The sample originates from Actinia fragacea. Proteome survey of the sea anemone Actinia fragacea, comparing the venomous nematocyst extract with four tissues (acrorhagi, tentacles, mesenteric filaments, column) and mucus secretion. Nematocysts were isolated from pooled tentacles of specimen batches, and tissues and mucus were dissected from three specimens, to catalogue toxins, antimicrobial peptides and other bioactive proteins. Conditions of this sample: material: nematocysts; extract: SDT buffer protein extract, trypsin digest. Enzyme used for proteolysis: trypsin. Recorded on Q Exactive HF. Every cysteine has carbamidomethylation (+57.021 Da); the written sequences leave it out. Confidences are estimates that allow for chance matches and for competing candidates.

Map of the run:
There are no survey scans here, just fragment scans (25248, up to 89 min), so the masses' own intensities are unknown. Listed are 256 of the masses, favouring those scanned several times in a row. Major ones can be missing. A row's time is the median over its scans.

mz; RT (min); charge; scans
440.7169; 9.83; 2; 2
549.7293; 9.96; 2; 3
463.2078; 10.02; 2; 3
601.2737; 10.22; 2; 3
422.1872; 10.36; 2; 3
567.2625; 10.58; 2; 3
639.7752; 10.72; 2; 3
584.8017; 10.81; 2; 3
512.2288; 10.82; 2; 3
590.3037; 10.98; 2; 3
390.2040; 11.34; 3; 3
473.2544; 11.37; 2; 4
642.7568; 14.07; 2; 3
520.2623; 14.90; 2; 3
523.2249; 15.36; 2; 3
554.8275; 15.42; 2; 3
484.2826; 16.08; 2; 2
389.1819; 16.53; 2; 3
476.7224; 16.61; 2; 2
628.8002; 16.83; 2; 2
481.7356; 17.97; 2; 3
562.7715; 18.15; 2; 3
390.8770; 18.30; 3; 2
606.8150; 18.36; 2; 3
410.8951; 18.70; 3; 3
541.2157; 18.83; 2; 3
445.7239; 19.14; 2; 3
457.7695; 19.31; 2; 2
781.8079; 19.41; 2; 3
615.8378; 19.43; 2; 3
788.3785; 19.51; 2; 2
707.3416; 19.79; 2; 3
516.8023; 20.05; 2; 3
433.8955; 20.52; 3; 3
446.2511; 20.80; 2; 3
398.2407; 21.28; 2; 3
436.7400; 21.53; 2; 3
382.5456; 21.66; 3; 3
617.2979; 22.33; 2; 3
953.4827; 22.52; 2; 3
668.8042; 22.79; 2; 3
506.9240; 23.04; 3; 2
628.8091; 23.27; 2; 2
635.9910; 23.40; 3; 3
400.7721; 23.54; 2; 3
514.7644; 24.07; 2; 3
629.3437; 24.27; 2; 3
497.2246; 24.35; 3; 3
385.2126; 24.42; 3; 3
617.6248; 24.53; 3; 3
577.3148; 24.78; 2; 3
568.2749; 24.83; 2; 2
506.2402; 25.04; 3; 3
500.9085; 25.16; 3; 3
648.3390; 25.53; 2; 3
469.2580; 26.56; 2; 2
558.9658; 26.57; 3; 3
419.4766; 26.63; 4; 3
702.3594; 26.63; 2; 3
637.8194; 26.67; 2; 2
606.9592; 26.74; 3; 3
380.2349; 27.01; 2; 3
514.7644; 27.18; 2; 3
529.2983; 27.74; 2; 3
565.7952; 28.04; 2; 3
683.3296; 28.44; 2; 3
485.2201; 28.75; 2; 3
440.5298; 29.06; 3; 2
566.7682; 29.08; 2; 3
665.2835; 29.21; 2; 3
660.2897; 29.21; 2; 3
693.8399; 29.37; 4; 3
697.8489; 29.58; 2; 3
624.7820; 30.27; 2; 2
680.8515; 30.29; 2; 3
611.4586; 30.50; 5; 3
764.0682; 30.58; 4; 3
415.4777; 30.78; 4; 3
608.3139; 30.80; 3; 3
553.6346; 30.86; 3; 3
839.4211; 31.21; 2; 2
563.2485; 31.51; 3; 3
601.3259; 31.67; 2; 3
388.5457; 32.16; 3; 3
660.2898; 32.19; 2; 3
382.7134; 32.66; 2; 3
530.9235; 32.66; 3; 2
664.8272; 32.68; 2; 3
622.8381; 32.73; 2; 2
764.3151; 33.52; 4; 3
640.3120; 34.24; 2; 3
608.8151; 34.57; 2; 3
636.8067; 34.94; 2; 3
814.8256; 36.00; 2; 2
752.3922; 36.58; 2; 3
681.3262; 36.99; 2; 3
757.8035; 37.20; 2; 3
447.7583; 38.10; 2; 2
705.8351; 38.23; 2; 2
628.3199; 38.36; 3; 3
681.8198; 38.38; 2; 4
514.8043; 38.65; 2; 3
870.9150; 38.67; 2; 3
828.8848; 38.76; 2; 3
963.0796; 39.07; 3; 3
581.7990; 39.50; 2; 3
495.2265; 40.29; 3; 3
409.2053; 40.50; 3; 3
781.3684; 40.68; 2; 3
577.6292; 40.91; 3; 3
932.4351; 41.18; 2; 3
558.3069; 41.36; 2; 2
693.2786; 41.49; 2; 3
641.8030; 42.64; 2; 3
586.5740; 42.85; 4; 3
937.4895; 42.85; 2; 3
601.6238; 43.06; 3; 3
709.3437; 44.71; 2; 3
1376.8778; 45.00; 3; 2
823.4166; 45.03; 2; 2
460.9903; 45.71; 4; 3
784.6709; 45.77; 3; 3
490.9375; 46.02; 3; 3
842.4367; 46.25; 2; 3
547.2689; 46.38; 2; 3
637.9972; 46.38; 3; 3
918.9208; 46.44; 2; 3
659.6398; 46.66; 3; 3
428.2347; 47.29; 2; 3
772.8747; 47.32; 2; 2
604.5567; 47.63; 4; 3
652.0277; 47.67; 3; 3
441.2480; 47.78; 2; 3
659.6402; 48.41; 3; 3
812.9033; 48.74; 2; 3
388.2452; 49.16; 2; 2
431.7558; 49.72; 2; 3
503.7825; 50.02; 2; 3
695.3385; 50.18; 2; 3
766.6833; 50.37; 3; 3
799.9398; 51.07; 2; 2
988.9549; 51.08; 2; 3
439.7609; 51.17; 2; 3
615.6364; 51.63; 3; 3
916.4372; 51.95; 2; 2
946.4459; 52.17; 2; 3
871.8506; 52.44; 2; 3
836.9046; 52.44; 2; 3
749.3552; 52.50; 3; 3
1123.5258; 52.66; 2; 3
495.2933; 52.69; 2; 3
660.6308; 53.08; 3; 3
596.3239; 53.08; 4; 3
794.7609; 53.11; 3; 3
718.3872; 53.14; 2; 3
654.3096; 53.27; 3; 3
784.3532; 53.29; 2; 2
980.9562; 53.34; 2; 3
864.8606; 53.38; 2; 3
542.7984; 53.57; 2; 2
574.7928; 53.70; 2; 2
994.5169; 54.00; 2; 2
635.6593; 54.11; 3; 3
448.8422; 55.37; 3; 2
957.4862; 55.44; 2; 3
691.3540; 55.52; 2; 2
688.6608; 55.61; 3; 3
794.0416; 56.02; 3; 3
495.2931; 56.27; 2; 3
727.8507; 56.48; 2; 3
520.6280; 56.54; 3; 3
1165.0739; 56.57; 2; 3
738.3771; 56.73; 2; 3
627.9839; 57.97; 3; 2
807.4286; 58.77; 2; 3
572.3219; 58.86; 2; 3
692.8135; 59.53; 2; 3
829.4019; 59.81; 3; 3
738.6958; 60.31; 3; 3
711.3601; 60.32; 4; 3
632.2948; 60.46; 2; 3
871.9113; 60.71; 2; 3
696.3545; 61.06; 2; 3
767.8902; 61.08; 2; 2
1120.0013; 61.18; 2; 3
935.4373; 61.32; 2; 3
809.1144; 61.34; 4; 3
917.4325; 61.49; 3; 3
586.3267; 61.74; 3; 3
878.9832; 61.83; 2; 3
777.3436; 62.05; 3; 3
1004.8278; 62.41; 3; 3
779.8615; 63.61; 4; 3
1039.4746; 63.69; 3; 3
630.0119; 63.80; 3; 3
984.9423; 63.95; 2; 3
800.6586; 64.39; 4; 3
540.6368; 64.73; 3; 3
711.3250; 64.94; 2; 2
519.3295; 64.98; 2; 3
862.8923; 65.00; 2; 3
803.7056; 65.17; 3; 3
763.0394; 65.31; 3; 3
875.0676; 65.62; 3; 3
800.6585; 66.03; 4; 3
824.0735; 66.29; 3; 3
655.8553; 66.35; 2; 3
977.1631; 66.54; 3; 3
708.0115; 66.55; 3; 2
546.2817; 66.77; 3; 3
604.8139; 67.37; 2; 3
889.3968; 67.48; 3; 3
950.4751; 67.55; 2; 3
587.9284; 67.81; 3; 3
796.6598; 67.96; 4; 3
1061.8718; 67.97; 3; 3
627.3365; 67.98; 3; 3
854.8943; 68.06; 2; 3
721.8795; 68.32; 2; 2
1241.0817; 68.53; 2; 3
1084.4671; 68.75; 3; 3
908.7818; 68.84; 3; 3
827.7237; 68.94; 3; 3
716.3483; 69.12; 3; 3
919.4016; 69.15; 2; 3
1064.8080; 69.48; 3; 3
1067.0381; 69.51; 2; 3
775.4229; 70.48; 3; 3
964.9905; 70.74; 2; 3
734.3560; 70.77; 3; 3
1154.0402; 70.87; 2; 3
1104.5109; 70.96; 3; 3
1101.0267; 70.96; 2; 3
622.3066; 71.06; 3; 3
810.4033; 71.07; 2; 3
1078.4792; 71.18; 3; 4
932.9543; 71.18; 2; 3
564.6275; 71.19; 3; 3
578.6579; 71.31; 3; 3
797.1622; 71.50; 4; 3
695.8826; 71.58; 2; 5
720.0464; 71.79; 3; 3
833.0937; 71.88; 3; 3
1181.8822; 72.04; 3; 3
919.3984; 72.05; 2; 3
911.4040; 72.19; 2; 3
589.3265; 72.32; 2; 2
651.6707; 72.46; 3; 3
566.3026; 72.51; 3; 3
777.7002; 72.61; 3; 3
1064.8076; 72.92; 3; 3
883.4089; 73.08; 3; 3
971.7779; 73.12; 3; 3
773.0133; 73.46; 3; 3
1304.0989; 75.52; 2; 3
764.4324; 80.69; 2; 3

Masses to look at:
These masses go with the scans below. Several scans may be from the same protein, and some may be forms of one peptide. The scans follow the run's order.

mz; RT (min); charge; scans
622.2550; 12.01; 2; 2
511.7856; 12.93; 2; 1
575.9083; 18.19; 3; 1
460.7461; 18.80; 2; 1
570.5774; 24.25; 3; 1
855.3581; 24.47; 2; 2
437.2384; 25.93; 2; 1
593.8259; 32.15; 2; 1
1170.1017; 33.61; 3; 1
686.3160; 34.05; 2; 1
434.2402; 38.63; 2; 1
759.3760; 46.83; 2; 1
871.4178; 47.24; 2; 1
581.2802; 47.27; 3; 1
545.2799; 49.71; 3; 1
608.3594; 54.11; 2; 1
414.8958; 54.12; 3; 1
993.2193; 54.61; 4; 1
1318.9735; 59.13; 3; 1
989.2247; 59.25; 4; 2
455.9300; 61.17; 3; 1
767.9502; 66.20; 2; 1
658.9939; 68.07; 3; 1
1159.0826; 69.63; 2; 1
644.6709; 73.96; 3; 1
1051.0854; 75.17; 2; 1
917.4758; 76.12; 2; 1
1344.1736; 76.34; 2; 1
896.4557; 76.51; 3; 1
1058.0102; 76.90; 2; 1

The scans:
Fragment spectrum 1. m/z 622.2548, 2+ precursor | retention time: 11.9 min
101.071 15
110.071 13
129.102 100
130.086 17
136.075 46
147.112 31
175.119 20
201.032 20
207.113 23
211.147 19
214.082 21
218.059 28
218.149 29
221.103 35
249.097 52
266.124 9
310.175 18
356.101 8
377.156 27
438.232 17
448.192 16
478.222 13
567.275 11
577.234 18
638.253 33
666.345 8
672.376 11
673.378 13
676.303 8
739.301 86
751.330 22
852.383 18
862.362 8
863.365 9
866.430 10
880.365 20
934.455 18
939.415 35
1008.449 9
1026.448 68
Top candidate: GCSSITCSSER
Reliability: 99%
Protein: Keratin-associated protein 10-1-like (LOC116286649, A0A6P8H111, Actinia tenebrosa) (or a close relative)
Annotated peaks: 739.301: y6 | 1026.448: y9 | 939.415: y8 | 638.253: y5 | 218.059: b2 | 175.119: y1 | 852.383: y7 | 478.222: y4

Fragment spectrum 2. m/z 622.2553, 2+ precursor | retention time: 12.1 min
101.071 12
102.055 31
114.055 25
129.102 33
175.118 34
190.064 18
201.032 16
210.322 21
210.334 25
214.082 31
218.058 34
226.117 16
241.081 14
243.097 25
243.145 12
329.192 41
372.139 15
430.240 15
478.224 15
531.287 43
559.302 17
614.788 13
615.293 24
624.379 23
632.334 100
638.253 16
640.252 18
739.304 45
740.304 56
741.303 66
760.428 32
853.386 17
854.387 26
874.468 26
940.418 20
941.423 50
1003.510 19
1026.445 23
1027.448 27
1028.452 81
Same precursor as scan 1 and at about the same time. The peaks in common include that scan's b2, y1, y4, y5, y6 and y9.
Top candidate: GCSSITCSSER
Reliability: 99%
Protein: Keratin-associated protein 10-1-like (LOC116286649, A0A6P8H111, Actinia tenebrosa) (or a close relative)
Annotated peaks: 739.304: y6 | 175.118: y1 | 218.058: b2 | 102.055: Imm-E | 1027.448: y9 isotope | 1026.445: y9 | 190.064: a2 | 638.253: y5 | 478.224: y4

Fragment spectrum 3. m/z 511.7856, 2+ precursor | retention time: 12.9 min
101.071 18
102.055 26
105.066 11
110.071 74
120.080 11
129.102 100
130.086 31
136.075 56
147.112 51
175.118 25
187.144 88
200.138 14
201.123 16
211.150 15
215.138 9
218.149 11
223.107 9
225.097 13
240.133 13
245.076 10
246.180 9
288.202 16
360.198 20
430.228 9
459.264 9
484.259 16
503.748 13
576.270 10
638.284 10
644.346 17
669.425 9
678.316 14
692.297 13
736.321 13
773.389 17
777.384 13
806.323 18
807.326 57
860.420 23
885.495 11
Top candidate: HSEPVQVVK
Reliability: 99%
Protein: Transmembrane prolyl 4-hydroxylase-like (LOC116293066, A0A6P8HUD2, Actinia tenebrosa)
Annotated peaks: 129.102: y1-H2O | 110.071: Imm-H | 147.112: y1 | 130.086: y1-NH3 | 102.055: Imm-E | 101.071: Imm-Q | 678.316: b6 | 225.097: b2 | 777.384: b7 | 885.495: y8 | 669.425: y6 | 246.180: y2
Looks chimeric with: YSEGQVGQR (2+), giving 175.118: y1 | 360.198: y3 | 459.264: y4 | 644.346: y6 | 773.389: y7 | 860.420: y8

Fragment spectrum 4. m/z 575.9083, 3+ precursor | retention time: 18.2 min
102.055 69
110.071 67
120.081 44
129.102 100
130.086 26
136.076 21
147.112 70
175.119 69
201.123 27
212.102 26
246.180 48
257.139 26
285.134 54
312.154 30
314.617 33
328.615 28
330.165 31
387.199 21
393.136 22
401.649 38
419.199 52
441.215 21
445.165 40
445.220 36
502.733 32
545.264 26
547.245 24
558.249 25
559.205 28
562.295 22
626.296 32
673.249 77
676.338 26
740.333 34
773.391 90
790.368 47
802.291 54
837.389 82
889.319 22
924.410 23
Top candidate: HFCNNESPNGQFM(+15.99)K
Reliability: 75%
Annotated peaks: 129.102: y1-H2O | 773.391: y7-CH4SO | 837.389: y7 | 673.249: b5 | 147.112: y1 | 102.055: Imm-E | 110.071: Imm-H | 802.291: b6 | 285.134: b2 | 419.199: y7++ | 120.081: Imm-F | 445.165: b3 | 401.649: b6++ | 740.333: y6 | 626.296: y5 | 559.205: b4 | 328.615: b5-NH3++ | 676.338: y6-CH4SO | 130.086: y1-NH3 | 257.139: a2 | 212.102: PN internal | 562.295: y5-CH4SO | 393.136: b6-NH3++ | 889.319: b7 | 441.215: y3 | 387.199: y7-CH4SO++

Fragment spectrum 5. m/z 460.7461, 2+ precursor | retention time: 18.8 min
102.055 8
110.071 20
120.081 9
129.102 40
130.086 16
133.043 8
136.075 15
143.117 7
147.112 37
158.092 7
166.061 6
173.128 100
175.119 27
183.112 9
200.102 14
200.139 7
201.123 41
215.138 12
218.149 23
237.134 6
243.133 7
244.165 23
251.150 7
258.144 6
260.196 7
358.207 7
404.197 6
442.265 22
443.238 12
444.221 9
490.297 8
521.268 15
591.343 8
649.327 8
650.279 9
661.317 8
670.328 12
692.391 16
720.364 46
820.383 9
Top candidate: SLAQYNPK
Reliability: 99%
Protein: Phosphatidylinositol 3-kinase regulatory subunit alpha-like (LOC116307342, A0A6P8J8X6, Actinia tenebrosa)
Annotated peaks: 173.128: a2 | 720.364: y6 | 201.123: b2 | 129.102: y1-H2O | 147.112: y1 | 244.165: y2 | 130.086: y1-NH3 | 521.268: y4 | 136.075: Imm-Y | 200.102: AQ internal | 183.112: b2-H2O | 649.327: y5 | 358.207: y3

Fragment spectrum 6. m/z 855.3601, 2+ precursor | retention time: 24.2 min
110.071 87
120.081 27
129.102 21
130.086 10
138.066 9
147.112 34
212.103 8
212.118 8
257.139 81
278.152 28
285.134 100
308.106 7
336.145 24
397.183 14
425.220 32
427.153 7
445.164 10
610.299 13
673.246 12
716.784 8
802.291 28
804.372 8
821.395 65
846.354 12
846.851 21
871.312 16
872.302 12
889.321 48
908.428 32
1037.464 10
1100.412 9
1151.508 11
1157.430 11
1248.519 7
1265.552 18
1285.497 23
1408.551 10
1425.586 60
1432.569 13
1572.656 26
Top candidate: HFCNNESPNGQFMK
Reliability: 75%
Annotated peaks: 285.134: b2 | 110.071: Imm-H | 257.139: a2 | 821.395: y7 | 1425.586: y12 | 889.321: b7 | 147.112: y1 | 425.220: y3 | 908.428: y8 | 802.291: b6 | 278.152: y2 | 120.081: Imm-F | 1572.656: y13 | 1285.497: b11 | 129.102: y1-H2O | 846.851: prec-NH3++ | 1265.552: y11 | 871.312: b7-H2O | 397.183: PNGQ internal | 610.299: y5 | 1432.569: b12 | 846.354: prec-H2O++ | 872.302: b7-NH3 | 673.246: b5 | 1157.430: b10 | 1151.508: y10 | 130.086: y1-NH3 | 1408.551: y12-NH3 | 445.164: b3 | 1037.464: y9 | 1100.412: b9 | 716.784: b12++ | 804.372: y7-NH3 | 212.103: PN internal | 1248.519: y11-NH3 | 427.153: b3-H2O | 308.106: FC internal

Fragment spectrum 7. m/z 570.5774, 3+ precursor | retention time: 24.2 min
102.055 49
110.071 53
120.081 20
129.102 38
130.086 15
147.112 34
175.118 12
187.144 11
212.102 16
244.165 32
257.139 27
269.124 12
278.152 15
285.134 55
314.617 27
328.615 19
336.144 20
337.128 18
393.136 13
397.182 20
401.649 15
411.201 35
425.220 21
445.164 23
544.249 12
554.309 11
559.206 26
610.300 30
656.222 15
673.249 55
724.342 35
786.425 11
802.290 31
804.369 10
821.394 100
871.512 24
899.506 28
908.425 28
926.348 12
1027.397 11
Top candidate: HFCNNESPNGQFMK
Reliability: 75%
Annotated peaks: 821.394: y7 | 285.134: b2 | 673.249: b5 | 110.071: Imm-H | 102.055: Imm-E | 129.102: y1-H2O | 411.201: y7++ | 724.342: y6 | 147.112: y1 | 802.290: b6 | 610.300: y5 | 908.425: y8 | 257.139: a2 | 559.206: b4 | 445.164: b3 | 425.220: y3 | 397.182: PNGQ internal | 120.081: Imm-F | 328.615: b5-NH3++ | 337.128: b5++ | 212.102: PN internal | 401.649: b6++ | 656.222: b5-NH3 | 130.086: y1-NH3 | 278.152: y2 | 393.136: b6-NH3++ | 269.124: PNG internal | 544.249: PNGQF internal | 804.369: y7-NH3

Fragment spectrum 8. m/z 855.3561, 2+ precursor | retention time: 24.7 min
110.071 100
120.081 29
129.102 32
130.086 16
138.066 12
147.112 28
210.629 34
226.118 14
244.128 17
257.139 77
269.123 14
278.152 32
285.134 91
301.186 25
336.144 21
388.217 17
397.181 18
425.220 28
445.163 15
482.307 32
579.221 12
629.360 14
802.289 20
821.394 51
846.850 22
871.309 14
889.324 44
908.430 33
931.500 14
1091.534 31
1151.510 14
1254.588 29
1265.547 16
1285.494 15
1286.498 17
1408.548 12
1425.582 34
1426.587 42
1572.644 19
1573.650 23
Top candidate: HFCNNESPNGQFMK
Reliability: 75%
Annotated peaks: 110.071: Imm-H | 285.134: b2 | 257.139: a2 | 821.394: y7 | 889.324: b7 | 1426.587: y12 isotope | 1425.582: y12 | 908.430: y8 | 129.102: y1-H2O | 278.152: y2 | 120.081: Imm-F | 147.112: y1 | 425.220: y3 | 1573.650: y13 isotope | 846.850: prec-NH3++ | 802.289: b6 | 1572.644: y13 | 397.181: PNGQ internal | 1286.498: b11 isotope | 1265.547: y11 | 130.086: y1-NH3 | 1285.494: b11 | 445.163: b3 | 269.123: PNG internal | 871.309: b7-H2O | 1151.510: y10 | 579.221: b10++ | 1408.548: y12-NH3

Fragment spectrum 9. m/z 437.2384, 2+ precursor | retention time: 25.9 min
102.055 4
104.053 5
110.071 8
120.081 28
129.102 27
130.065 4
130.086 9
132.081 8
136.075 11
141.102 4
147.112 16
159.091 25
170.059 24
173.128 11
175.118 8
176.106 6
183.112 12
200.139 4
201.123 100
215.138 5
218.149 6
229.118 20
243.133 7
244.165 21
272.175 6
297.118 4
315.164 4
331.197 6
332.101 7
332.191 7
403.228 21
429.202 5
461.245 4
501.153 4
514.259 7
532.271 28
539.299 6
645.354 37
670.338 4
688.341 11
Top candidate: DLLEANAK
Reliability: 98%
Protein: Malate dehydrogenase (LOC116288374, A0A6P8HEL0, Actinia tenebrosa)
Annotated peaks: 201.123: a2 | 645.354: y6 | 532.271: y5 | 129.102: y1-H2O | 403.228: y4 | 229.118: b2 | 147.112: y1 | 130.086: y1-NH3 | 332.191: y3 | 514.259: y5-H2O | 243.133: LE internal | 218.149: y2 | 215.138: LE-CO internal | 200.139: y2-H2O | 102.055: Imm-E | 315.164: y3-NH3

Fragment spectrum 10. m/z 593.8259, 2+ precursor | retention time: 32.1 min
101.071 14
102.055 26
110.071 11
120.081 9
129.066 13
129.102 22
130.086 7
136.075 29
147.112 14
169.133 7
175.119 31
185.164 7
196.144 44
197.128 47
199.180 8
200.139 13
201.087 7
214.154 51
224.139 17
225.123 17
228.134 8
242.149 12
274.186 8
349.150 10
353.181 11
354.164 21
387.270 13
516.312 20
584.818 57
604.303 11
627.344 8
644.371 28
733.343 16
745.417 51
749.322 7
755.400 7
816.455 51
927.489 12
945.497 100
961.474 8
Top candidate: QIEATQELVR
Reliability: 99%
Protein: U5 small nuclear ribonucleoprotein 200 kDa helicase (LOC116302199, A0A6P8IKU8, Actinia tenebrosa)
Annotated peaks: 945.497: y8 | 584.818: prec-H2O++ | 214.154: a2 | 816.455: y7 | 745.417: y6 | 175.119: y1 | 644.371: y5 | 102.055: Imm-E | 354.164: b3-NH3 | 516.312: y4 | 224.139: b2-H2O | 225.123: b2-NH3 | 101.071: a1 | 387.270: y3 | 242.149: b2 | 927.489: y8-H2O | 353.181: b3-H2O | 274.186: y2 | 627.344: y5-NH3 | 201.087: EA internal

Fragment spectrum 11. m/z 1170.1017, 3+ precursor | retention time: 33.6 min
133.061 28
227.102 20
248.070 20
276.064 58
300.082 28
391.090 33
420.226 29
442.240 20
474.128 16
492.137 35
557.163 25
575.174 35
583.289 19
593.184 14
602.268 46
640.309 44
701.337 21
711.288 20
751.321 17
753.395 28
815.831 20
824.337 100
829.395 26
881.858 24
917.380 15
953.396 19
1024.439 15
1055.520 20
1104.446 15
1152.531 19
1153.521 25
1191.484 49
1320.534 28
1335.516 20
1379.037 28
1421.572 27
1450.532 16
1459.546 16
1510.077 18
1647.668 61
Top candidate: DCDTTCSGSGCDLSCANPETESCDQVCSHAK
Reliability: 90%
Protein: Keratin-associated protein 10-1-like (LOC116286649, A0A6P8H111, Actinia tenebrosa) (or a close relative)
Annotated peaks: 824.337: y14++ | 1647.668: y14 | 276.064: b2 | 1191.484: y10 | 602.268: y5 | 575.174: b5-H2O | 492.137: b4 | 391.090: b3 | 1320.534: y11 | 1421.572: y12 | 829.395: y7 | 701.337: y6 | 815.831: y14-NH3++ | 711.288: y12++ | 248.070: a2 | 442.240: y4 | 227.102: PE internal | 474.128: b4-H2O | 1104.446: y9 | 593.184: b5

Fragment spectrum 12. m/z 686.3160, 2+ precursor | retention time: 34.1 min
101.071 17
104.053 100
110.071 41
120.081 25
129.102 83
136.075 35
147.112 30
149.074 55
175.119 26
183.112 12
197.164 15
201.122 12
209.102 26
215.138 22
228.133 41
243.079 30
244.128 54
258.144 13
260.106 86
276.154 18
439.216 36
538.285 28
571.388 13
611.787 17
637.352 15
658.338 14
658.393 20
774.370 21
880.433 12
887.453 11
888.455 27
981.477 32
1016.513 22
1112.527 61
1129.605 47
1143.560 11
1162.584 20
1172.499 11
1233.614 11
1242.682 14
Top candidate: MQMTNEVVYEK
Reliability: 99%
Protein: U5 small nuclear ribonucleoprotein 200 kDa helicase (LOC116302199, A0A6P8IKU8, Actinia tenebrosa)
Annotated peaks: 104.053: Imm-M | 260.106: b2 | 129.102: y1-H2O | 1112.527: y9 | 439.216: y3 | 136.075: Imm-Y | 981.477: y8 | 243.079: b2-NH3 | 147.112: y1 | 538.285: y4 | 276.154: y2 | 101.071: Imm-Q | 611.787: y10-H2O++ | 637.352: y5 | 258.144: y2-H2O | 880.433: y7

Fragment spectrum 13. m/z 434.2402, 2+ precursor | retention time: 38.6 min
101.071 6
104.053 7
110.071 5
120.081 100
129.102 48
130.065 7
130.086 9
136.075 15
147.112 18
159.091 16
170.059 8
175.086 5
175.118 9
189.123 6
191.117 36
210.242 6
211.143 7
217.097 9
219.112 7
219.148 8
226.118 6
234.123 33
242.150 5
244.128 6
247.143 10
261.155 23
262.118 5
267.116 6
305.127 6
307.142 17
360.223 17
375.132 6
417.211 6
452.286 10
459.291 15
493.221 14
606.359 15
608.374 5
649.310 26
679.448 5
Top candidate: NFFVVNK
Reliability: 99%
Protein: V-type proton ATPase subunit F-like (LOC116299513, A0A6P8IA46, Actinia tenebrosa)
Annotated peaks: 120.081: Imm-F | 129.102: y1-H2O | 234.123: a2 | 261.155: y2 | 147.112: y1 | 360.223: y3 | 606.359: y5 | 459.291: y4 | 247.143: FV internal | 130.086: y1-NH3 | 219.148: FV-CO internal | 244.128: y2-NH3 | 262.118: b2

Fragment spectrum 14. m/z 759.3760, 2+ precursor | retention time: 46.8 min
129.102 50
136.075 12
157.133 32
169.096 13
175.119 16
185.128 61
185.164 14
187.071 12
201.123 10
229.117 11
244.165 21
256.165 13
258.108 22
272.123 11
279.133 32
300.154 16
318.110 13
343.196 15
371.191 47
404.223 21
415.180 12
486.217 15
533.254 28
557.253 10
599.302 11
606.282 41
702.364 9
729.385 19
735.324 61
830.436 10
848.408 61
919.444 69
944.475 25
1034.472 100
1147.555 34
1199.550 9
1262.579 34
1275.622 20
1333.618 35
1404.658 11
Top candidate: IAADLDALESDQTR
Reliability: 99%
Protein: U5 small nuclear ribonucleoprotein 200 kDa helicase (LOC116302199, A0A6P8IKU8, Actinia tenebrosa)
Annotated peaks: 1034.472: y9 | 919.444: y8 | 735.324: y6 | 185.128: b2 | 848.408: y7 | 371.191: b4 | 606.282: y5 | 1333.618: y12 | 1262.579: y11 | 1147.555: y10 | 157.133: a2 | 258.108: AAD internal | 404.223: y3 | 300.154: ADL internal | 175.119: y1 | 343.196: a4 | 256.165: b3 | 187.071: AD internal | 415.180: ADLD internal | 1404.658: y13 | 599.302: b6 | 229.117: DL internal | 201.123: DL-CO internal

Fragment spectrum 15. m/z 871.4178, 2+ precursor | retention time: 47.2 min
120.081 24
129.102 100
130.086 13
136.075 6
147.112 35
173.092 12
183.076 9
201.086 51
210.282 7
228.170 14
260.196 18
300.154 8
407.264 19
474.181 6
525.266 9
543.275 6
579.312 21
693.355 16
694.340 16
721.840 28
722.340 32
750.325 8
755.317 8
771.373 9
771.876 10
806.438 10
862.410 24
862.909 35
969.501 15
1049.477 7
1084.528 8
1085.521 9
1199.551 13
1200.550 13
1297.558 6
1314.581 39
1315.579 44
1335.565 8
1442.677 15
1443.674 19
Top candidate: EAVKDDDYLNGDFIK
Reliability: 99%
Protein: Malate dehydrogenase (LOC116288374, A0A6P8HEL0, Actinia tenebrosa)
Annotated peaks: 129.102: y1-H2O | 201.086: b2 | 1315.579: y11 isotope | 1314.581: y11 | 147.112: y1 | 862.909: prec-NH3++ | 722.340: y12++ isotope | 721.840: y12++ | 862.410: prec-H2O++ | 120.081: Imm-F | 579.312: y5 | 1443.674: y12 isotope | 407.264: y3 | 260.196: y2 | 693.355: y6 | 1442.677: y12 | 969.501: y8 | 228.170: VK internal | 130.086: y1-NH3 | 1200.550: y10 isotope | 1199.551: y10 | 173.092: a2 | 771.876: y13++ isotope | 806.438: y7 | 771.373: y13++ | 183.076: b2-H2O | 525.266: b5-H2O | 300.154: b3 | 1335.565: b12 | 1084.528: y9 | 755.317: b7-H2O | 1049.477: b9 | 543.275: b5 | 1297.558: y11-NH3 | 136.075: Imm-Y | 474.181: KDDD internal

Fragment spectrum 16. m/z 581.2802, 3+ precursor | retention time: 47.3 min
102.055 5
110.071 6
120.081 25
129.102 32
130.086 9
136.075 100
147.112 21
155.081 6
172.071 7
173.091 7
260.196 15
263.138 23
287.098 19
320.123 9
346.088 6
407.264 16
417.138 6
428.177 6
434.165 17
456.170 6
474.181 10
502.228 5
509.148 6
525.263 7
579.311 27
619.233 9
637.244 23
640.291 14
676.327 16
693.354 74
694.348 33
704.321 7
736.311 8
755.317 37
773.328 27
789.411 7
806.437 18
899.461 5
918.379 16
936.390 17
Same neutral mass as scan 15, in a different charge state and at about the same time. The peaks in common include that scan's y1, y2, y3, y5, y6 and y7.
Top candidate: EAVKDDDYLNGDFIK
Reliability: 99%
Protein: Malate dehydrogenase (LOC116288374, A0A6P8HEL0, Actinia tenebrosa)
Annotated peaks: 136.075: Imm-Y | 693.354: y6 | 755.317: b7-H2O | 129.102: y1-H2O | 579.311: y5 | 773.328: b7 | 120.081: Imm-F | 263.138: b5-H2O++ | 147.112: y1 | 287.098: NGD internal | 806.437: y7 | 434.165: NGDF internal | 936.390: b8 | 918.379: b8-H2O | 407.264: y3 | 676.327: y6-NH3 | 260.196: y2 | 640.291: b6-H2O | 474.181: KDDD internal | 320.123: GDF internal | 130.086: y1-NH3 | 173.091: a2 | 789.411: y7-NH3 | 172.071: NG internal | 525.263: b5-H2O | 346.088: DDD internal | 509.148: DDDY internal | 102.055: a1

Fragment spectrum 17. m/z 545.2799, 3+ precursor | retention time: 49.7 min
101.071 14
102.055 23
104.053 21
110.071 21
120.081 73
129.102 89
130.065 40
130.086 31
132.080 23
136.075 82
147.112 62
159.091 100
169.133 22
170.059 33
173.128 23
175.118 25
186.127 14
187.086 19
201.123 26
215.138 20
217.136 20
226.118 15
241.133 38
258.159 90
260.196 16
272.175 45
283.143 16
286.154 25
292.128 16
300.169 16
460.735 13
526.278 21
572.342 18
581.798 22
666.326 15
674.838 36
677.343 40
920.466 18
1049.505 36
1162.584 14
Top candidate: WVWIEDKGDSSALK
Reliability: 99%
Protein: Coadhesin-like (LOC116291854, A0A6P8HJ95, Actinia tenebrosa)
Annotated peaks: 159.091: Imm-W | 258.159: a2 | 129.102: y1-H2O | 147.112: y1 | 272.175: WI-CO internal | 677.343: y7 | 1049.505: y10 | 674.838: y12++ | 130.086: y1-NH3 | 201.123: y4-NH3++ | 286.154: b2 | 102.055: Imm-E | 581.798: y11++ | 920.466: y9 | 260.196: y2 | 300.169: WI internal | 666.326: y12-NH3++ | 1162.584: y11 | 460.735: y9++

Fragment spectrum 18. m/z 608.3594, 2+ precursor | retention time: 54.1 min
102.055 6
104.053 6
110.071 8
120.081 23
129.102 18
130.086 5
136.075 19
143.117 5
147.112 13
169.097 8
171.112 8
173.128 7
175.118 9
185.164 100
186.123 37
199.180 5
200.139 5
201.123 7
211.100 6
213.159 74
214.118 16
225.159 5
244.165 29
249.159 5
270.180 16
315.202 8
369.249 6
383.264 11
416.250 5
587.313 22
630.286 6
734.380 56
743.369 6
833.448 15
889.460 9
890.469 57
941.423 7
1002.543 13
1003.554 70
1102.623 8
Top candidate: IVLGVFGNTAPK
Reliability: 99%
Protein: Peptidyl-prolyl cis-trans isomerase (LOC116304850, A0A6P8ITY4, Actinia tenebrosa)
Annotated peaks: 185.164: a2 | 213.159: b2 | 1003.554: y10 | 890.469: y9 | 734.380: y7 | 244.165: y2 | 120.081: Imm-F | 587.313: y6 | 129.102: y1-H2O | 270.180: VLG internal | 833.448: y8 | 147.112: y1 | 383.264: b4 | 171.112: LG internal | 315.202: y3 | 1102.623: y11 | 169.097: AP internal | 369.249: VLGV internal | 130.086: y1-NH3 | 143.117: LG-CO internal | 416.250: y4

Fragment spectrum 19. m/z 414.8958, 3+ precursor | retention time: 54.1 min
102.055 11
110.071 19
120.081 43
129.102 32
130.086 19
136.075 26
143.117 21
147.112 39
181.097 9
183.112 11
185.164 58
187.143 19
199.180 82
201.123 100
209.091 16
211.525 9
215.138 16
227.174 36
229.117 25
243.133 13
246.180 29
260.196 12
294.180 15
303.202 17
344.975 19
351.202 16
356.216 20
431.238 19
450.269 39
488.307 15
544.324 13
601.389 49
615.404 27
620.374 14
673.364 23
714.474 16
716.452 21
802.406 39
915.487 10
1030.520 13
Top candidate: VIDLEELHFK
Reliability: 99%
Protein: U5 small nuclear ribonucleoprotein 200 kDa helicase (LOC116302199, A0A6P8IKU8, Actinia tenebrosa)
Annotated peaks: 185.164: a2 | 120.081: Imm-F | 147.112: y1 | 802.406: y6 | 129.102: y1-H2O | 673.364: y5 | 110.071: Imm-H | 130.086: y1-NH3 | 431.238: y3 | 294.180: y2 | 544.324: y4 | 1030.520: y8 | 102.055: Imm-E | 915.487: y7

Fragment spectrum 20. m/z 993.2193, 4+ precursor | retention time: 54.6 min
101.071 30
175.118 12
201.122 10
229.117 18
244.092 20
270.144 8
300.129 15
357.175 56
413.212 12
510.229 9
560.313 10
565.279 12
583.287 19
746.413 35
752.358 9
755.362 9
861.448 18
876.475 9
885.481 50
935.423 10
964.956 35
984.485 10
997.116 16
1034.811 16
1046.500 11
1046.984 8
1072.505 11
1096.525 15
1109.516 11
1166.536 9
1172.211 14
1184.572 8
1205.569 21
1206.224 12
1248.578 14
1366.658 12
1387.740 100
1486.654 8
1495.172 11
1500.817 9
Top candidate: IDQVNNAIIWGNHSSTQYPDVNHGTVTM(+15.99)NGSEVSIR
Reliability: 90%
Protein: Malate dehydrogenase (LOC116288374, A0A6P8HEL0, Actinia tenebrosa)
Annotated peaks: 357.175: b3 | 964.956: y18++ | 101.071: Imm-Q | 229.117: b2 | 997.116: y27+++ | 1034.811: y28+++ | 300.129: NNA internal | 1172.211: y32+++ | 1366.658: y13 | 413.212: NNAI internal | 175.118: y1 | 1072.505: y29+++ | 1495.172: y27++ | 1109.516: y10 | 201.122: a2 | 752.358: y14++ | 755.362: b7 | 1486.654: y27-NH3++

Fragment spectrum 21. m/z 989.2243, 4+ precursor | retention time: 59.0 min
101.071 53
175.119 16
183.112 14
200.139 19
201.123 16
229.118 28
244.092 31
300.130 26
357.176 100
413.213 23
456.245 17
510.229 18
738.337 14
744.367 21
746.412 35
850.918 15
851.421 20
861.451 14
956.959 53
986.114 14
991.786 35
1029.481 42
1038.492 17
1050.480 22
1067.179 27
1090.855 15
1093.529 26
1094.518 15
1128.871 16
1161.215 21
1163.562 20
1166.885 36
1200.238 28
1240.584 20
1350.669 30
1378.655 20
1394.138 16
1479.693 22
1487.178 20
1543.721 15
Compared with scan 20, this peptide measures about 15.98 Da lighter. Shared peaks include that scan's b2, b3 and y1. Moved by the same mass, divided by the ion's charge: scan 20's y10 to 1093.529, y13 to 1350.669, y14++ to 744.367, y18++ to 956.959, y27++ to 1487.178.
Top candidate: IDQVNNAIIWGNHSSTQYPDVNHGTVTMNGSEVSIR
Reliability: 90%
Protein: Malate dehydrogenase (LOC116288374, A0A6P8HEL0, Actinia tenebrosa)
Annotated peaks: 357.176: b3 | 101.071: Imm-Q | 956.959: y18++ | 1029.481: y28+++ | 1166.885: y32+++ | 991.786: y27+++ | 244.092: DQ internal | 1350.669: y13 | 229.118: b2 | 1067.179: y29+++ | 1093.529: y10 | 300.130: NNA internal | 413.213: NNAI internal | 744.367: y14++ | 851.421: b8-NH3 | 1487.178: y27++ | 456.245: b4 | 1038.492: y19++ | 175.119: y1 | 1394.138: y26++ | 201.123: a2 | 1128.871: y31+++ | 1090.855: y30+++ | 850.918: y16++ | 1543.721: y28++ | 738.337: b7-NH3

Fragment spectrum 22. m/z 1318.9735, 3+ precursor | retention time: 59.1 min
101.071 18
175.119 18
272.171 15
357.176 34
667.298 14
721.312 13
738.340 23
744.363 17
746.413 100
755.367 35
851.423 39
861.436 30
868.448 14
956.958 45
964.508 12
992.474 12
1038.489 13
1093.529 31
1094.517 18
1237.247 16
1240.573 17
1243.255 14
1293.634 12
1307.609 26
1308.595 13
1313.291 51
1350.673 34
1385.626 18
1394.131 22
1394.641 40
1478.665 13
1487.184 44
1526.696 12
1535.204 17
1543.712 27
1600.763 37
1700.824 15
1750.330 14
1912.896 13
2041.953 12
Top candidate: IDQVNNAIIWGNHSSTQYPDVNHGTVTMNGSEVSIR isolated at M+1
Reliability: 90%
Protein: Malate dehydrogenase (LOC116288374, A0A6P8HEL0, Actinia tenebrosa)
Annotated peaks: 956.958: y18++ | 1487.184: y27++ | 1394.641: y26++ isotope | 851.423: b8-NH3 | 755.367: b7 | 357.176: b3 | 1350.673: y13 | 1093.529: y10 | 861.436: y8 | 1543.712: y28++ | 738.340: b7-NH3 | 1394.131: y26++ | 101.071: Imm-Q | 1385.626: y26-NH3++ | 175.119: y1 | 1535.204: y28-NH3++ | 744.363: y14++ | 1700.824: y16 | 667.298: b6-NH3 | 868.448: b8 | 1478.665: y27-NH3++ | 1038.489: y19++ | 1308.595: y24++ | 1912.896: y18 | 2041.953: b18 | 1293.634: y12 | 992.474: y9 | 964.508: b9-NH3

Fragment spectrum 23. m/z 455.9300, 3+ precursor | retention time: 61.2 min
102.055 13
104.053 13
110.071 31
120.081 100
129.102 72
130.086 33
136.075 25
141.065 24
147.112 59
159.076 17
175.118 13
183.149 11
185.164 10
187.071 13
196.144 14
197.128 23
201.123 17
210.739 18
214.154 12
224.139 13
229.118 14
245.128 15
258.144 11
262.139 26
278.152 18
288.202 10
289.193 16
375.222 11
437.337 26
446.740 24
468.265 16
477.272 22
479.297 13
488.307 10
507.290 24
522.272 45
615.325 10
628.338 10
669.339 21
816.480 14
Top candidate: ADLIHSAAVLLDK
Reliability: 99%
Protein: U5 small nuclear ribonucleoprotein 200 kDa helicase (LOC116302199, A0A6P8IKU8, Actinia tenebrosa)
Annotated peaks: 129.102: y1-H2O | 147.112: y1 | 130.086: y1-NH3 | 110.071: Imm-H | 262.139: y2 | 477.272: y9++ | 159.076: a2 | 468.265: y9-H2O++ | 816.480: y8 | 187.071: b2 | 375.222: y3 | 488.307: y4

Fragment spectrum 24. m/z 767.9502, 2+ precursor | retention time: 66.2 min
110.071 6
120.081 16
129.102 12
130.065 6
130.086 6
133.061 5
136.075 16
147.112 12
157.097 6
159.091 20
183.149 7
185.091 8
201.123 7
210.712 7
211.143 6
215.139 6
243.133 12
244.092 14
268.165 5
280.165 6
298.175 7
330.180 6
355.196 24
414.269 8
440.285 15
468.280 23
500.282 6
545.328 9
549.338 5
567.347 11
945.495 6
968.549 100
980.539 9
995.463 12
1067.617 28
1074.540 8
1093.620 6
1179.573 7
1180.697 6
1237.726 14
Top candidate: SPLGIVPLAGNEVIR
Reliability: 90%
Protein: Rho GTPase-activating protein 24-like isoform X1 (LOC116301229, A0A6P8IHG6, Actinia tenebrosa)
Annotated peaks: 968.549: y9 | 1067.617: y10 | 355.196: b4 | 468.280: b5 | 440.285: a5 | 244.092: NE internal | 1237.726: y12 | 567.347: b6 | 185.091: b2 | 183.149: PL-CO internal | 298.175: b3 | 157.097: a2 | 211.143: PL internal | 1180.697: y11 | 280.165: b3-H2O | 268.165: PLG internal | 549.338: b6-H2O

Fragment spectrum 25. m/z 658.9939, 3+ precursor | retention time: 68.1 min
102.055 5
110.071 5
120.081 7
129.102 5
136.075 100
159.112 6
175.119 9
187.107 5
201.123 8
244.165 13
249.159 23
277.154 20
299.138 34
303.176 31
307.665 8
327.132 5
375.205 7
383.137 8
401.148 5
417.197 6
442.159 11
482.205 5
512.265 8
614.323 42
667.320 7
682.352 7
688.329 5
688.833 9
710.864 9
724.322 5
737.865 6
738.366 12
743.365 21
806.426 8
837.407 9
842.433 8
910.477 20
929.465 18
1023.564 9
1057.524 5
Top candidate: YYDLGPNEIGELVHMPK
Reliability: 99%
Protein: U5 small nuclear ribonucleoprotein 200 kDa helicase (LOC116302199, A0A6P8IKU8, Actinia tenebrosa)
Annotated peaks: 136.075: Imm-Y | 299.138: a2 | 910.477: y8 | 244.165: y2 | 442.159: b3 | 1023.564: y9 | 710.864: y13++ | 512.265: y4 | 682.352: y12++ | 375.205: y3 | 327.132: b2 | 129.102: y1-H2O | 102.055: Imm-E | 110.071: Imm-H
Looks chimeric with: LYITSIDIQSVEPVDQR (3+), giving 175.119: y1 | 277.154: b2 | 303.176: y2 | 614.323: y5 | 743.365: y6 | 806.426: b7 | 842.433: y7 | 929.465: y8 | 1057.524: y9

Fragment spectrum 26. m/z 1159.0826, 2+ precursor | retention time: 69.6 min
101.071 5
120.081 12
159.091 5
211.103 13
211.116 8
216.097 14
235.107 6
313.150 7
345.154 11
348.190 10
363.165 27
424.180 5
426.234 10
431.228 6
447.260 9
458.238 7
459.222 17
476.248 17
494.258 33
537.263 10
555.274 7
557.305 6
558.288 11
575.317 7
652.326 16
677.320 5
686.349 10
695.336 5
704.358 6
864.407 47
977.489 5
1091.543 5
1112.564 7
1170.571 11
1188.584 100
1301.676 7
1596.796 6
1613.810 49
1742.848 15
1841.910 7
Top candidate: QSFLVEPTNIPNLPDGTPSYK
Reliability: 90%
Protein: Heterogeneous nuclear ribonucleoprotein L-like (LOC116303810, A0A6P8IQT7, Actinia tenebrosa)
Annotated peaks: 1188.584: y11 | 1613.810: y15 | 864.407: y8 | 494.258: y4 | 363.165: b3 | 476.248: b4 | 459.222: b4-NH3 | 652.326: y6 | 1742.848: y16 | 216.097: b2 | 120.081: Imm-F | 558.288: b5-NH3 | 1170.571: y11-H2O | 345.154: b3-H2O | 686.349: b6-H2O | 537.263: y10-H2O++ | 426.234: PTNI internal | 348.190: SFL internal | 447.260: SFLV internal | 458.238: b4-H2O | 1112.564: b10-NH3 | 1301.676: y12 | 575.317: b5 | 313.150: PTN internal | 1841.910: y17 | 557.305: b5-H2O | 1596.796: y15-NH3 | 235.107: SF internal | 704.358: b6 | 101.071: a1 | 977.489: y9

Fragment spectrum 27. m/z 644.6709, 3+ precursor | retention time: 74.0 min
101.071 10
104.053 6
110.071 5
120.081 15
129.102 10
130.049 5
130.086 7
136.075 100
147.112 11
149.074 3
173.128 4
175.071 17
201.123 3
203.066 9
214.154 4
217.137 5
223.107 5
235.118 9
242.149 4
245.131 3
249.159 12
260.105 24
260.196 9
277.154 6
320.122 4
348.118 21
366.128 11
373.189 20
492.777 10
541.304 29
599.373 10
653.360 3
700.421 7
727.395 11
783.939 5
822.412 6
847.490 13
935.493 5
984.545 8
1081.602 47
Top candidate: DSYLMQIPHFTPEIIK
Reliability: 99%
Protein: U5 small nuclear ribonucleoprotein 200 kDa helicase (LOC116302199, A0A6P8IKU8, Actinia tenebrosa)
Annotated peaks: 136.075: Imm-Y | 1081.602: y9 | 541.304: y9++ | 260.105: MQ internal | 348.118: b3-H2O | 373.189: LMQ internal | 175.071: a2 | 120.081: Imm-F | 847.490: y7 | 249.159: YL-CO internal | 727.395: y12++ | 147.112: y1 | 366.128: b3 | 492.777: y8++ | 129.102: y1-H2O | 599.373: y5 | 101.071: Imm-Q | 235.118: PH internal | 260.196: y2 | 203.066: b2 | 984.545: y8 | 130.086: y1-NH3 | 700.421: y6 | 104.053: Imm-M | 277.154: YL internal | 783.939: y13++ | 110.071: Imm-H | 217.137: LM-CO internal | 242.149: QI internal | 214.154: QI-CO internal | 245.131: LM internal | 653.360: y11-NH3++

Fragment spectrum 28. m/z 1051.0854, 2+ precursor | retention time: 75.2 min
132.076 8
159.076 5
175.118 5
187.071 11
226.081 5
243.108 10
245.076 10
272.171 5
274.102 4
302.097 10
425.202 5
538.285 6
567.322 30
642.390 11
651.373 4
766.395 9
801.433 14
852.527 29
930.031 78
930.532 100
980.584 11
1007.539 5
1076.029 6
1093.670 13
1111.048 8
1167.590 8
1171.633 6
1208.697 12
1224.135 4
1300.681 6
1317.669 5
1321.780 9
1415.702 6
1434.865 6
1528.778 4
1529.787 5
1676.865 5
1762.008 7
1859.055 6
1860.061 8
Top candidate: NQPPTELLDLQPLPVSALR
Reliability: 99%
Protein: U5 small nuclear ribonucleoprotein 200 kDa helicase (LOC116302199, A0A6P8IKU8, Actinia tenebrosa)
Annotated peaks: 930.532: y17++ isotope | 930.031: y17++ | 852.527: y8 | 1093.670: y10 | 1208.697: y11 | 980.584: y9 | 642.390: y6 | 243.108: b2 | 1321.780: y12 | 1860.061: y17 isotope | 1762.008: y16 | 538.285: PPTEL internal | 1434.865: y13 | 1859.055: y17 | 175.118: y1 | 425.202: PPTE internal | 159.076: SA internal | 226.081: b2-NH3 | 651.373: PPTELL internal

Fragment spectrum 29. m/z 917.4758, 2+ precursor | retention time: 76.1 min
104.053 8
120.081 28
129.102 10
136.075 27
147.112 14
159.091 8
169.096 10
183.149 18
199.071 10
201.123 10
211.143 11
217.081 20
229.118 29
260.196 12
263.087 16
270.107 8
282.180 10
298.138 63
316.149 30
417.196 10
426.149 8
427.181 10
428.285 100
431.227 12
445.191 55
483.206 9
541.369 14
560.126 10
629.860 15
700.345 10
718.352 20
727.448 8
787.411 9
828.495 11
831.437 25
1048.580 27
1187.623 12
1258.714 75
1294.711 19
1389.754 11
Top candidate: EAFANIDVVLMVGAMPR isolated at M+1
Reliability: 50%
Lower-ranked matches: DTVKGNAADNGALKM(+15.99)ALK isolated at M+1 10%
Another sequence also explains some of the peaks.
Protein: Malate dehydrogenase (LOC116288374, A0A6P8HEL0, Actinia tenebrosa), if the peptide is right
Annotated peaks, assuming the first: 120.081: Imm-F | 1187.623: y11 | 104.053: Imm-M

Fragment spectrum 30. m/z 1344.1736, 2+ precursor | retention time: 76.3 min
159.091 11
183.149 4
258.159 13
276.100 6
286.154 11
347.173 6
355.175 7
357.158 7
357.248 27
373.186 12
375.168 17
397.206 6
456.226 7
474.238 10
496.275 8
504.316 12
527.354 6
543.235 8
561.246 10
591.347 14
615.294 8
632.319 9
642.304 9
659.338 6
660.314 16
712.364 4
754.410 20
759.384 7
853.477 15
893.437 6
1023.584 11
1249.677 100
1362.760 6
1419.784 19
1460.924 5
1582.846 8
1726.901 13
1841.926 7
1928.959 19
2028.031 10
Top candidate: WVSMGVVSDGSYGIPEGIVYSFPIK
Reliability: 99%
Protein: Malate dehydrogenase (LOC116288374, A0A6P8HEL0, Actinia tenebrosa)
Annotated peaks: 1249.677: y11 | 357.248: y3 | 754.410: y6 | 1419.784: y13 | 1928.959: y18 | 375.168: VSMG internal | 660.314: b6 | 853.477: y7 | 591.347: y5 | 258.159: a2 | 1726.901: y16 | 504.316: y4 | 373.186: b3 | 159.091: Imm-W | 1023.584: y9 | 286.154: b2 | 561.246: b5 | 2028.031: y19 | 642.304: b6-H2O | 632.319: a6 | 1582.846: y14 | 543.235: b5-H2O | 496.275: PEGIV internal | 759.384: b7 | 1841.926: y17 | 355.175: b3-H2O | 276.100: SMG internal | 659.338: PEGIVY internal | 1362.760: y12 | 397.206: GIPE internal

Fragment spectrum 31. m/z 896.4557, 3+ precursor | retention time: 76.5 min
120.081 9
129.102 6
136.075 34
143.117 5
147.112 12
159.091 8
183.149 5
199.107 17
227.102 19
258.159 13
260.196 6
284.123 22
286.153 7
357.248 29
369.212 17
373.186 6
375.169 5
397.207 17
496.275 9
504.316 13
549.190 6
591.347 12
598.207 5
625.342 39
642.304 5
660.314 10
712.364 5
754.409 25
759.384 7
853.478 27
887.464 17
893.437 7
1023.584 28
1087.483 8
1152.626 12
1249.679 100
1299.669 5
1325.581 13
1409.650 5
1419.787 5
Same neutral mass as scan 30, at another charge and at about the same time. Shared peaks include that scan's y3, y4, y5, y6, y7, y9, y11 and y13.
Top candidate: WVSMGVVSDGSYGIPEGIVYSFPIK
Reliability: 99%
Protein: Malate dehydrogenase (LOC116288374, A0A6P8HEL0, Actinia tenebrosa)
Annotated peaks: 1249.679: y11 | 625.342: y11++ | 136.075: Imm-Y | 357.248: y3 | 1023.584: y9 | 853.478: y7 | 754.409: y6 | 284.123: PEG internal | 227.102: PE internal | 397.207: GIPE internal | 199.107: PE-CO internal | 504.316: y4 | 258.159: a2 | 1325.581: b13 | 591.347: y5 | 1152.626: y10 | 147.112: y1 | 660.314: b6 | 496.275: PEGIV internal | 120.081: Imm-F | 1087.483: b11-H2O | 159.091: Imm-W | 759.384: b7 | 286.153: b2 | 260.196: y2 | 129.102: y1-H2O | 373.186: b3 | 642.304: b6-H2O | 1419.787: y13 | 375.169: VSMG internal

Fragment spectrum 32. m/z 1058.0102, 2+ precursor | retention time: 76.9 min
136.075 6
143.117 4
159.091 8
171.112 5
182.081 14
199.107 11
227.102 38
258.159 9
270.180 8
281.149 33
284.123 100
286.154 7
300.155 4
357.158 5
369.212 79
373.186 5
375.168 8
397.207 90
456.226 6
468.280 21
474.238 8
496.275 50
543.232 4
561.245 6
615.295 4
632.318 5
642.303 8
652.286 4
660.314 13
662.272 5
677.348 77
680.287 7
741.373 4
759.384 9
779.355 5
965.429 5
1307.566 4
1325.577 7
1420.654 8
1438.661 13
Relative to scan 30, this peptide measures about 572.33 Da lighter. Shared peaks include scan 30's b2, b3, b5, b6 and b7. Moved by the same mass: that scan's y6 to 182.081 (y1 here), y7 to 281.149 (y2 here), y11 to 677.348 (y6 here).
Top candidate: WVSMGVVSDGSYGIPEGIVY
Reliability: 90%
Protein: Malate dehydrogenase (LOC116288374, A0A6P8HEL0, Actinia tenebrosa)
Annotated peaks: 284.123: PEG internal | 397.207: GIPE internal | 677.348: y6 | 496.275: PEGIV internal | 281.149: y2 | 182.081: y1 | 1438.661: b14 | 660.314: b6 | 759.384: b7 | 258.159: a2 | 642.303: b6-H2O | 270.180: GIV internal | 375.168: VSMG internal | 159.091: Imm-W | 1420.654: b14-H2O | 286.154: b2 | 1325.577: b13 | 136.075: Imm-Y | 561.245: b5 | 632.318: a6 | 373.186: b3 | 1307.566: b13-H2O | 300.155: EGI internal | 741.373: b7-H2O | 543.232: b5-H2O

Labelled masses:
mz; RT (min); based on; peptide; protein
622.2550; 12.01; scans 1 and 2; GCSSITCSSER; Keratin-associated protein 10-1-like (A0A6P8H111) (or a close relative)
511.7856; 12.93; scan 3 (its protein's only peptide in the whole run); HSEPVQVVK; Transmembrane prolyl 4-hydroxylase-like (A0A6P8HUD2) (rests on one peptide)
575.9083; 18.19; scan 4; HFCNNESPNGQFM(+15.99)K (uncertain); -
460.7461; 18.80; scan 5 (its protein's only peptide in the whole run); SLAQYNPK; Phosphatidylinositol 3-kinase regulatory subunit alpha-like (A0A6P8J8X6) (rests on one peptide)
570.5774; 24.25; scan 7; HFCNNESPNGQFMK (uncertain); -
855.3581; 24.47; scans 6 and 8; HFCNNESPNGQFMK (uncertain); -
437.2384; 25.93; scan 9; DLLEANAK; Malate dehydrogenase (A0A6P8HEL0)
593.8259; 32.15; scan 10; QIEATQELVR; U5 small nuclear ribonucleoprotein 200 kDa helicase (A0A6P8IKU8)
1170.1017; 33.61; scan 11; DCDTTCSGSGCDLSCANPETESCDQVCSHAK; Keratin-associated protein 10-1-like (A0A6P8H111) (or a close relative)
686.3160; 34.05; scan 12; MQMTNEVVYEK; U5 small nuclear ribonucleoprotein 200 kDa helicase (A0A6P8IKU8)
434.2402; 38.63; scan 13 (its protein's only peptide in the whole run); NFFVVNK; V-type proton ATPase subunit F-like (A0A6P8IA46) (rests on one peptide)
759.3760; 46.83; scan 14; IAADLDALESDQTR; U5 small nuclear ribonucleoprotein 200 kDa helicase (A0A6P8IKU8)
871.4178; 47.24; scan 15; EAVKDDDYLNGDFIK; Malate dehydrogenase (A0A6P8HEL0)
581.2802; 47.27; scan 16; EAVKDDDYLNGDFIK; Malate dehydrogenase (A0A6P8HEL0)
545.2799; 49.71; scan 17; WVWIEDKGDSSALK; Coadhesin-like (A0A6P8HJ95)
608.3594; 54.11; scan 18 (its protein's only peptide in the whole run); IVLGVFGNTAPK; Peptidyl-prolyl cis-trans isomerase (A0A6P8ITY4) (rests on one peptide)
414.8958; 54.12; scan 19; VIDLEELHFK; U5 small nuclear ribonucleoprotein 200 kDa helicase (A0A6P8IKU8)
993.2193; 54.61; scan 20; IDQVNNAIIWGNHSSTQYPDVNHGTVTM(+15.99)NGSEVSIR; Malate dehydrogenase (A0A6P8HEL0)
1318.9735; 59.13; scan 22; IDQVNNAIIWGNHSSTQYPDVNHGTVTMNGSEVSIR isolated at M+1; Malate dehydrogenase (A0A6P8HEL0)
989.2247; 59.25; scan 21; IDQVNNAIIWGNHSSTQYPDVNHGTVTMNGSEVSIR; Malate dehydrogenase (A0A6P8HEL0)
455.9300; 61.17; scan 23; ADLIHSAAVLLDK; U5 small nuclear ribonucleoprotein 200 kDa helicase (A0A6P8IKU8)
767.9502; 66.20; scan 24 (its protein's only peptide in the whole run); SPLGIVPLAGNEVIR; Rho GTPase-activating protein 24-like isoform X1 (A0A6P8IHG6) (rests on one peptide)
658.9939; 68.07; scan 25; YYDLGPNEIGELVHMPK; U5 small nuclear ribonucleoprotein 200 kDa helicase (A0A6P8IKU8)
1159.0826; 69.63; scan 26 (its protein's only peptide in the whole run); QSFLVEPTNIPNLPDGTPSYK; Heterogeneous nuclear ribonucleoprotein L-like (A0A6P8IQT7) (rests on one peptide)
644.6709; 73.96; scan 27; DSYLMQIPHFTPEIIK; U5 small nuclear ribonucleoprotein 200 kDa helicase (A0A6P8IKU8)
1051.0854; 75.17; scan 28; NQPPTELLDLQPLPVSALR; U5 small nuclear ribonucleoprotein 200 kDa helicase (A0A6P8IKU8)
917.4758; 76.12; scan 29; EAFANIDVVLMVGAMPR isolated at M+1 (uncertain); Malate dehydrogenase (A0A6P8HEL0), if the peptide is right
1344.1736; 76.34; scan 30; WVSMGVVSDGSYGIPEGIVYSFPIK; Malate dehydrogenase (A0A6P8HEL0)
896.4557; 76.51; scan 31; WVSMGVVSDGSYGIPEGIVYSFPIK; Malate dehydrogenase (A0A6P8HEL0)
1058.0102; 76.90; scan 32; WVSMGVVSDGSYGIPEGIVY; Malate dehydrogenase (A0A6P8HEL0)

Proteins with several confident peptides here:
- Scans 1, 2 and 11: 2 peptides of Keratin-associated protein 10-1-like (LOC116286649, A0A6P8H111, Actinia tenebrosa). These scans cover residues 220-230 and 268-298 of its 432 residues.
- Scans 9, 15, 16, 20, 21, 22, 30, 31 and 32: 5 peptides of Malate dehydrogenase (LOC116288374, A0A6P8HEL0, Actinia tenebrosa). These scans cover residues 100-107, 175-225 and 266-290 of its 333 residues. Scan 29 may belong here too.
- Scans 10, 12, 14, 19, 23, 25, 27 and 28: 8 peptides of U5 small nuclear ribonucleoprotein 200 kDa helicase (LOC116302199, A0A6P8IKU8, Actinia tenebrosa). These scans cover residues 382-395, 400-409, 630-639, 693-703, 946-958, 1145-1161, 1287-1305 and 1949-1964 of its 2131 residues.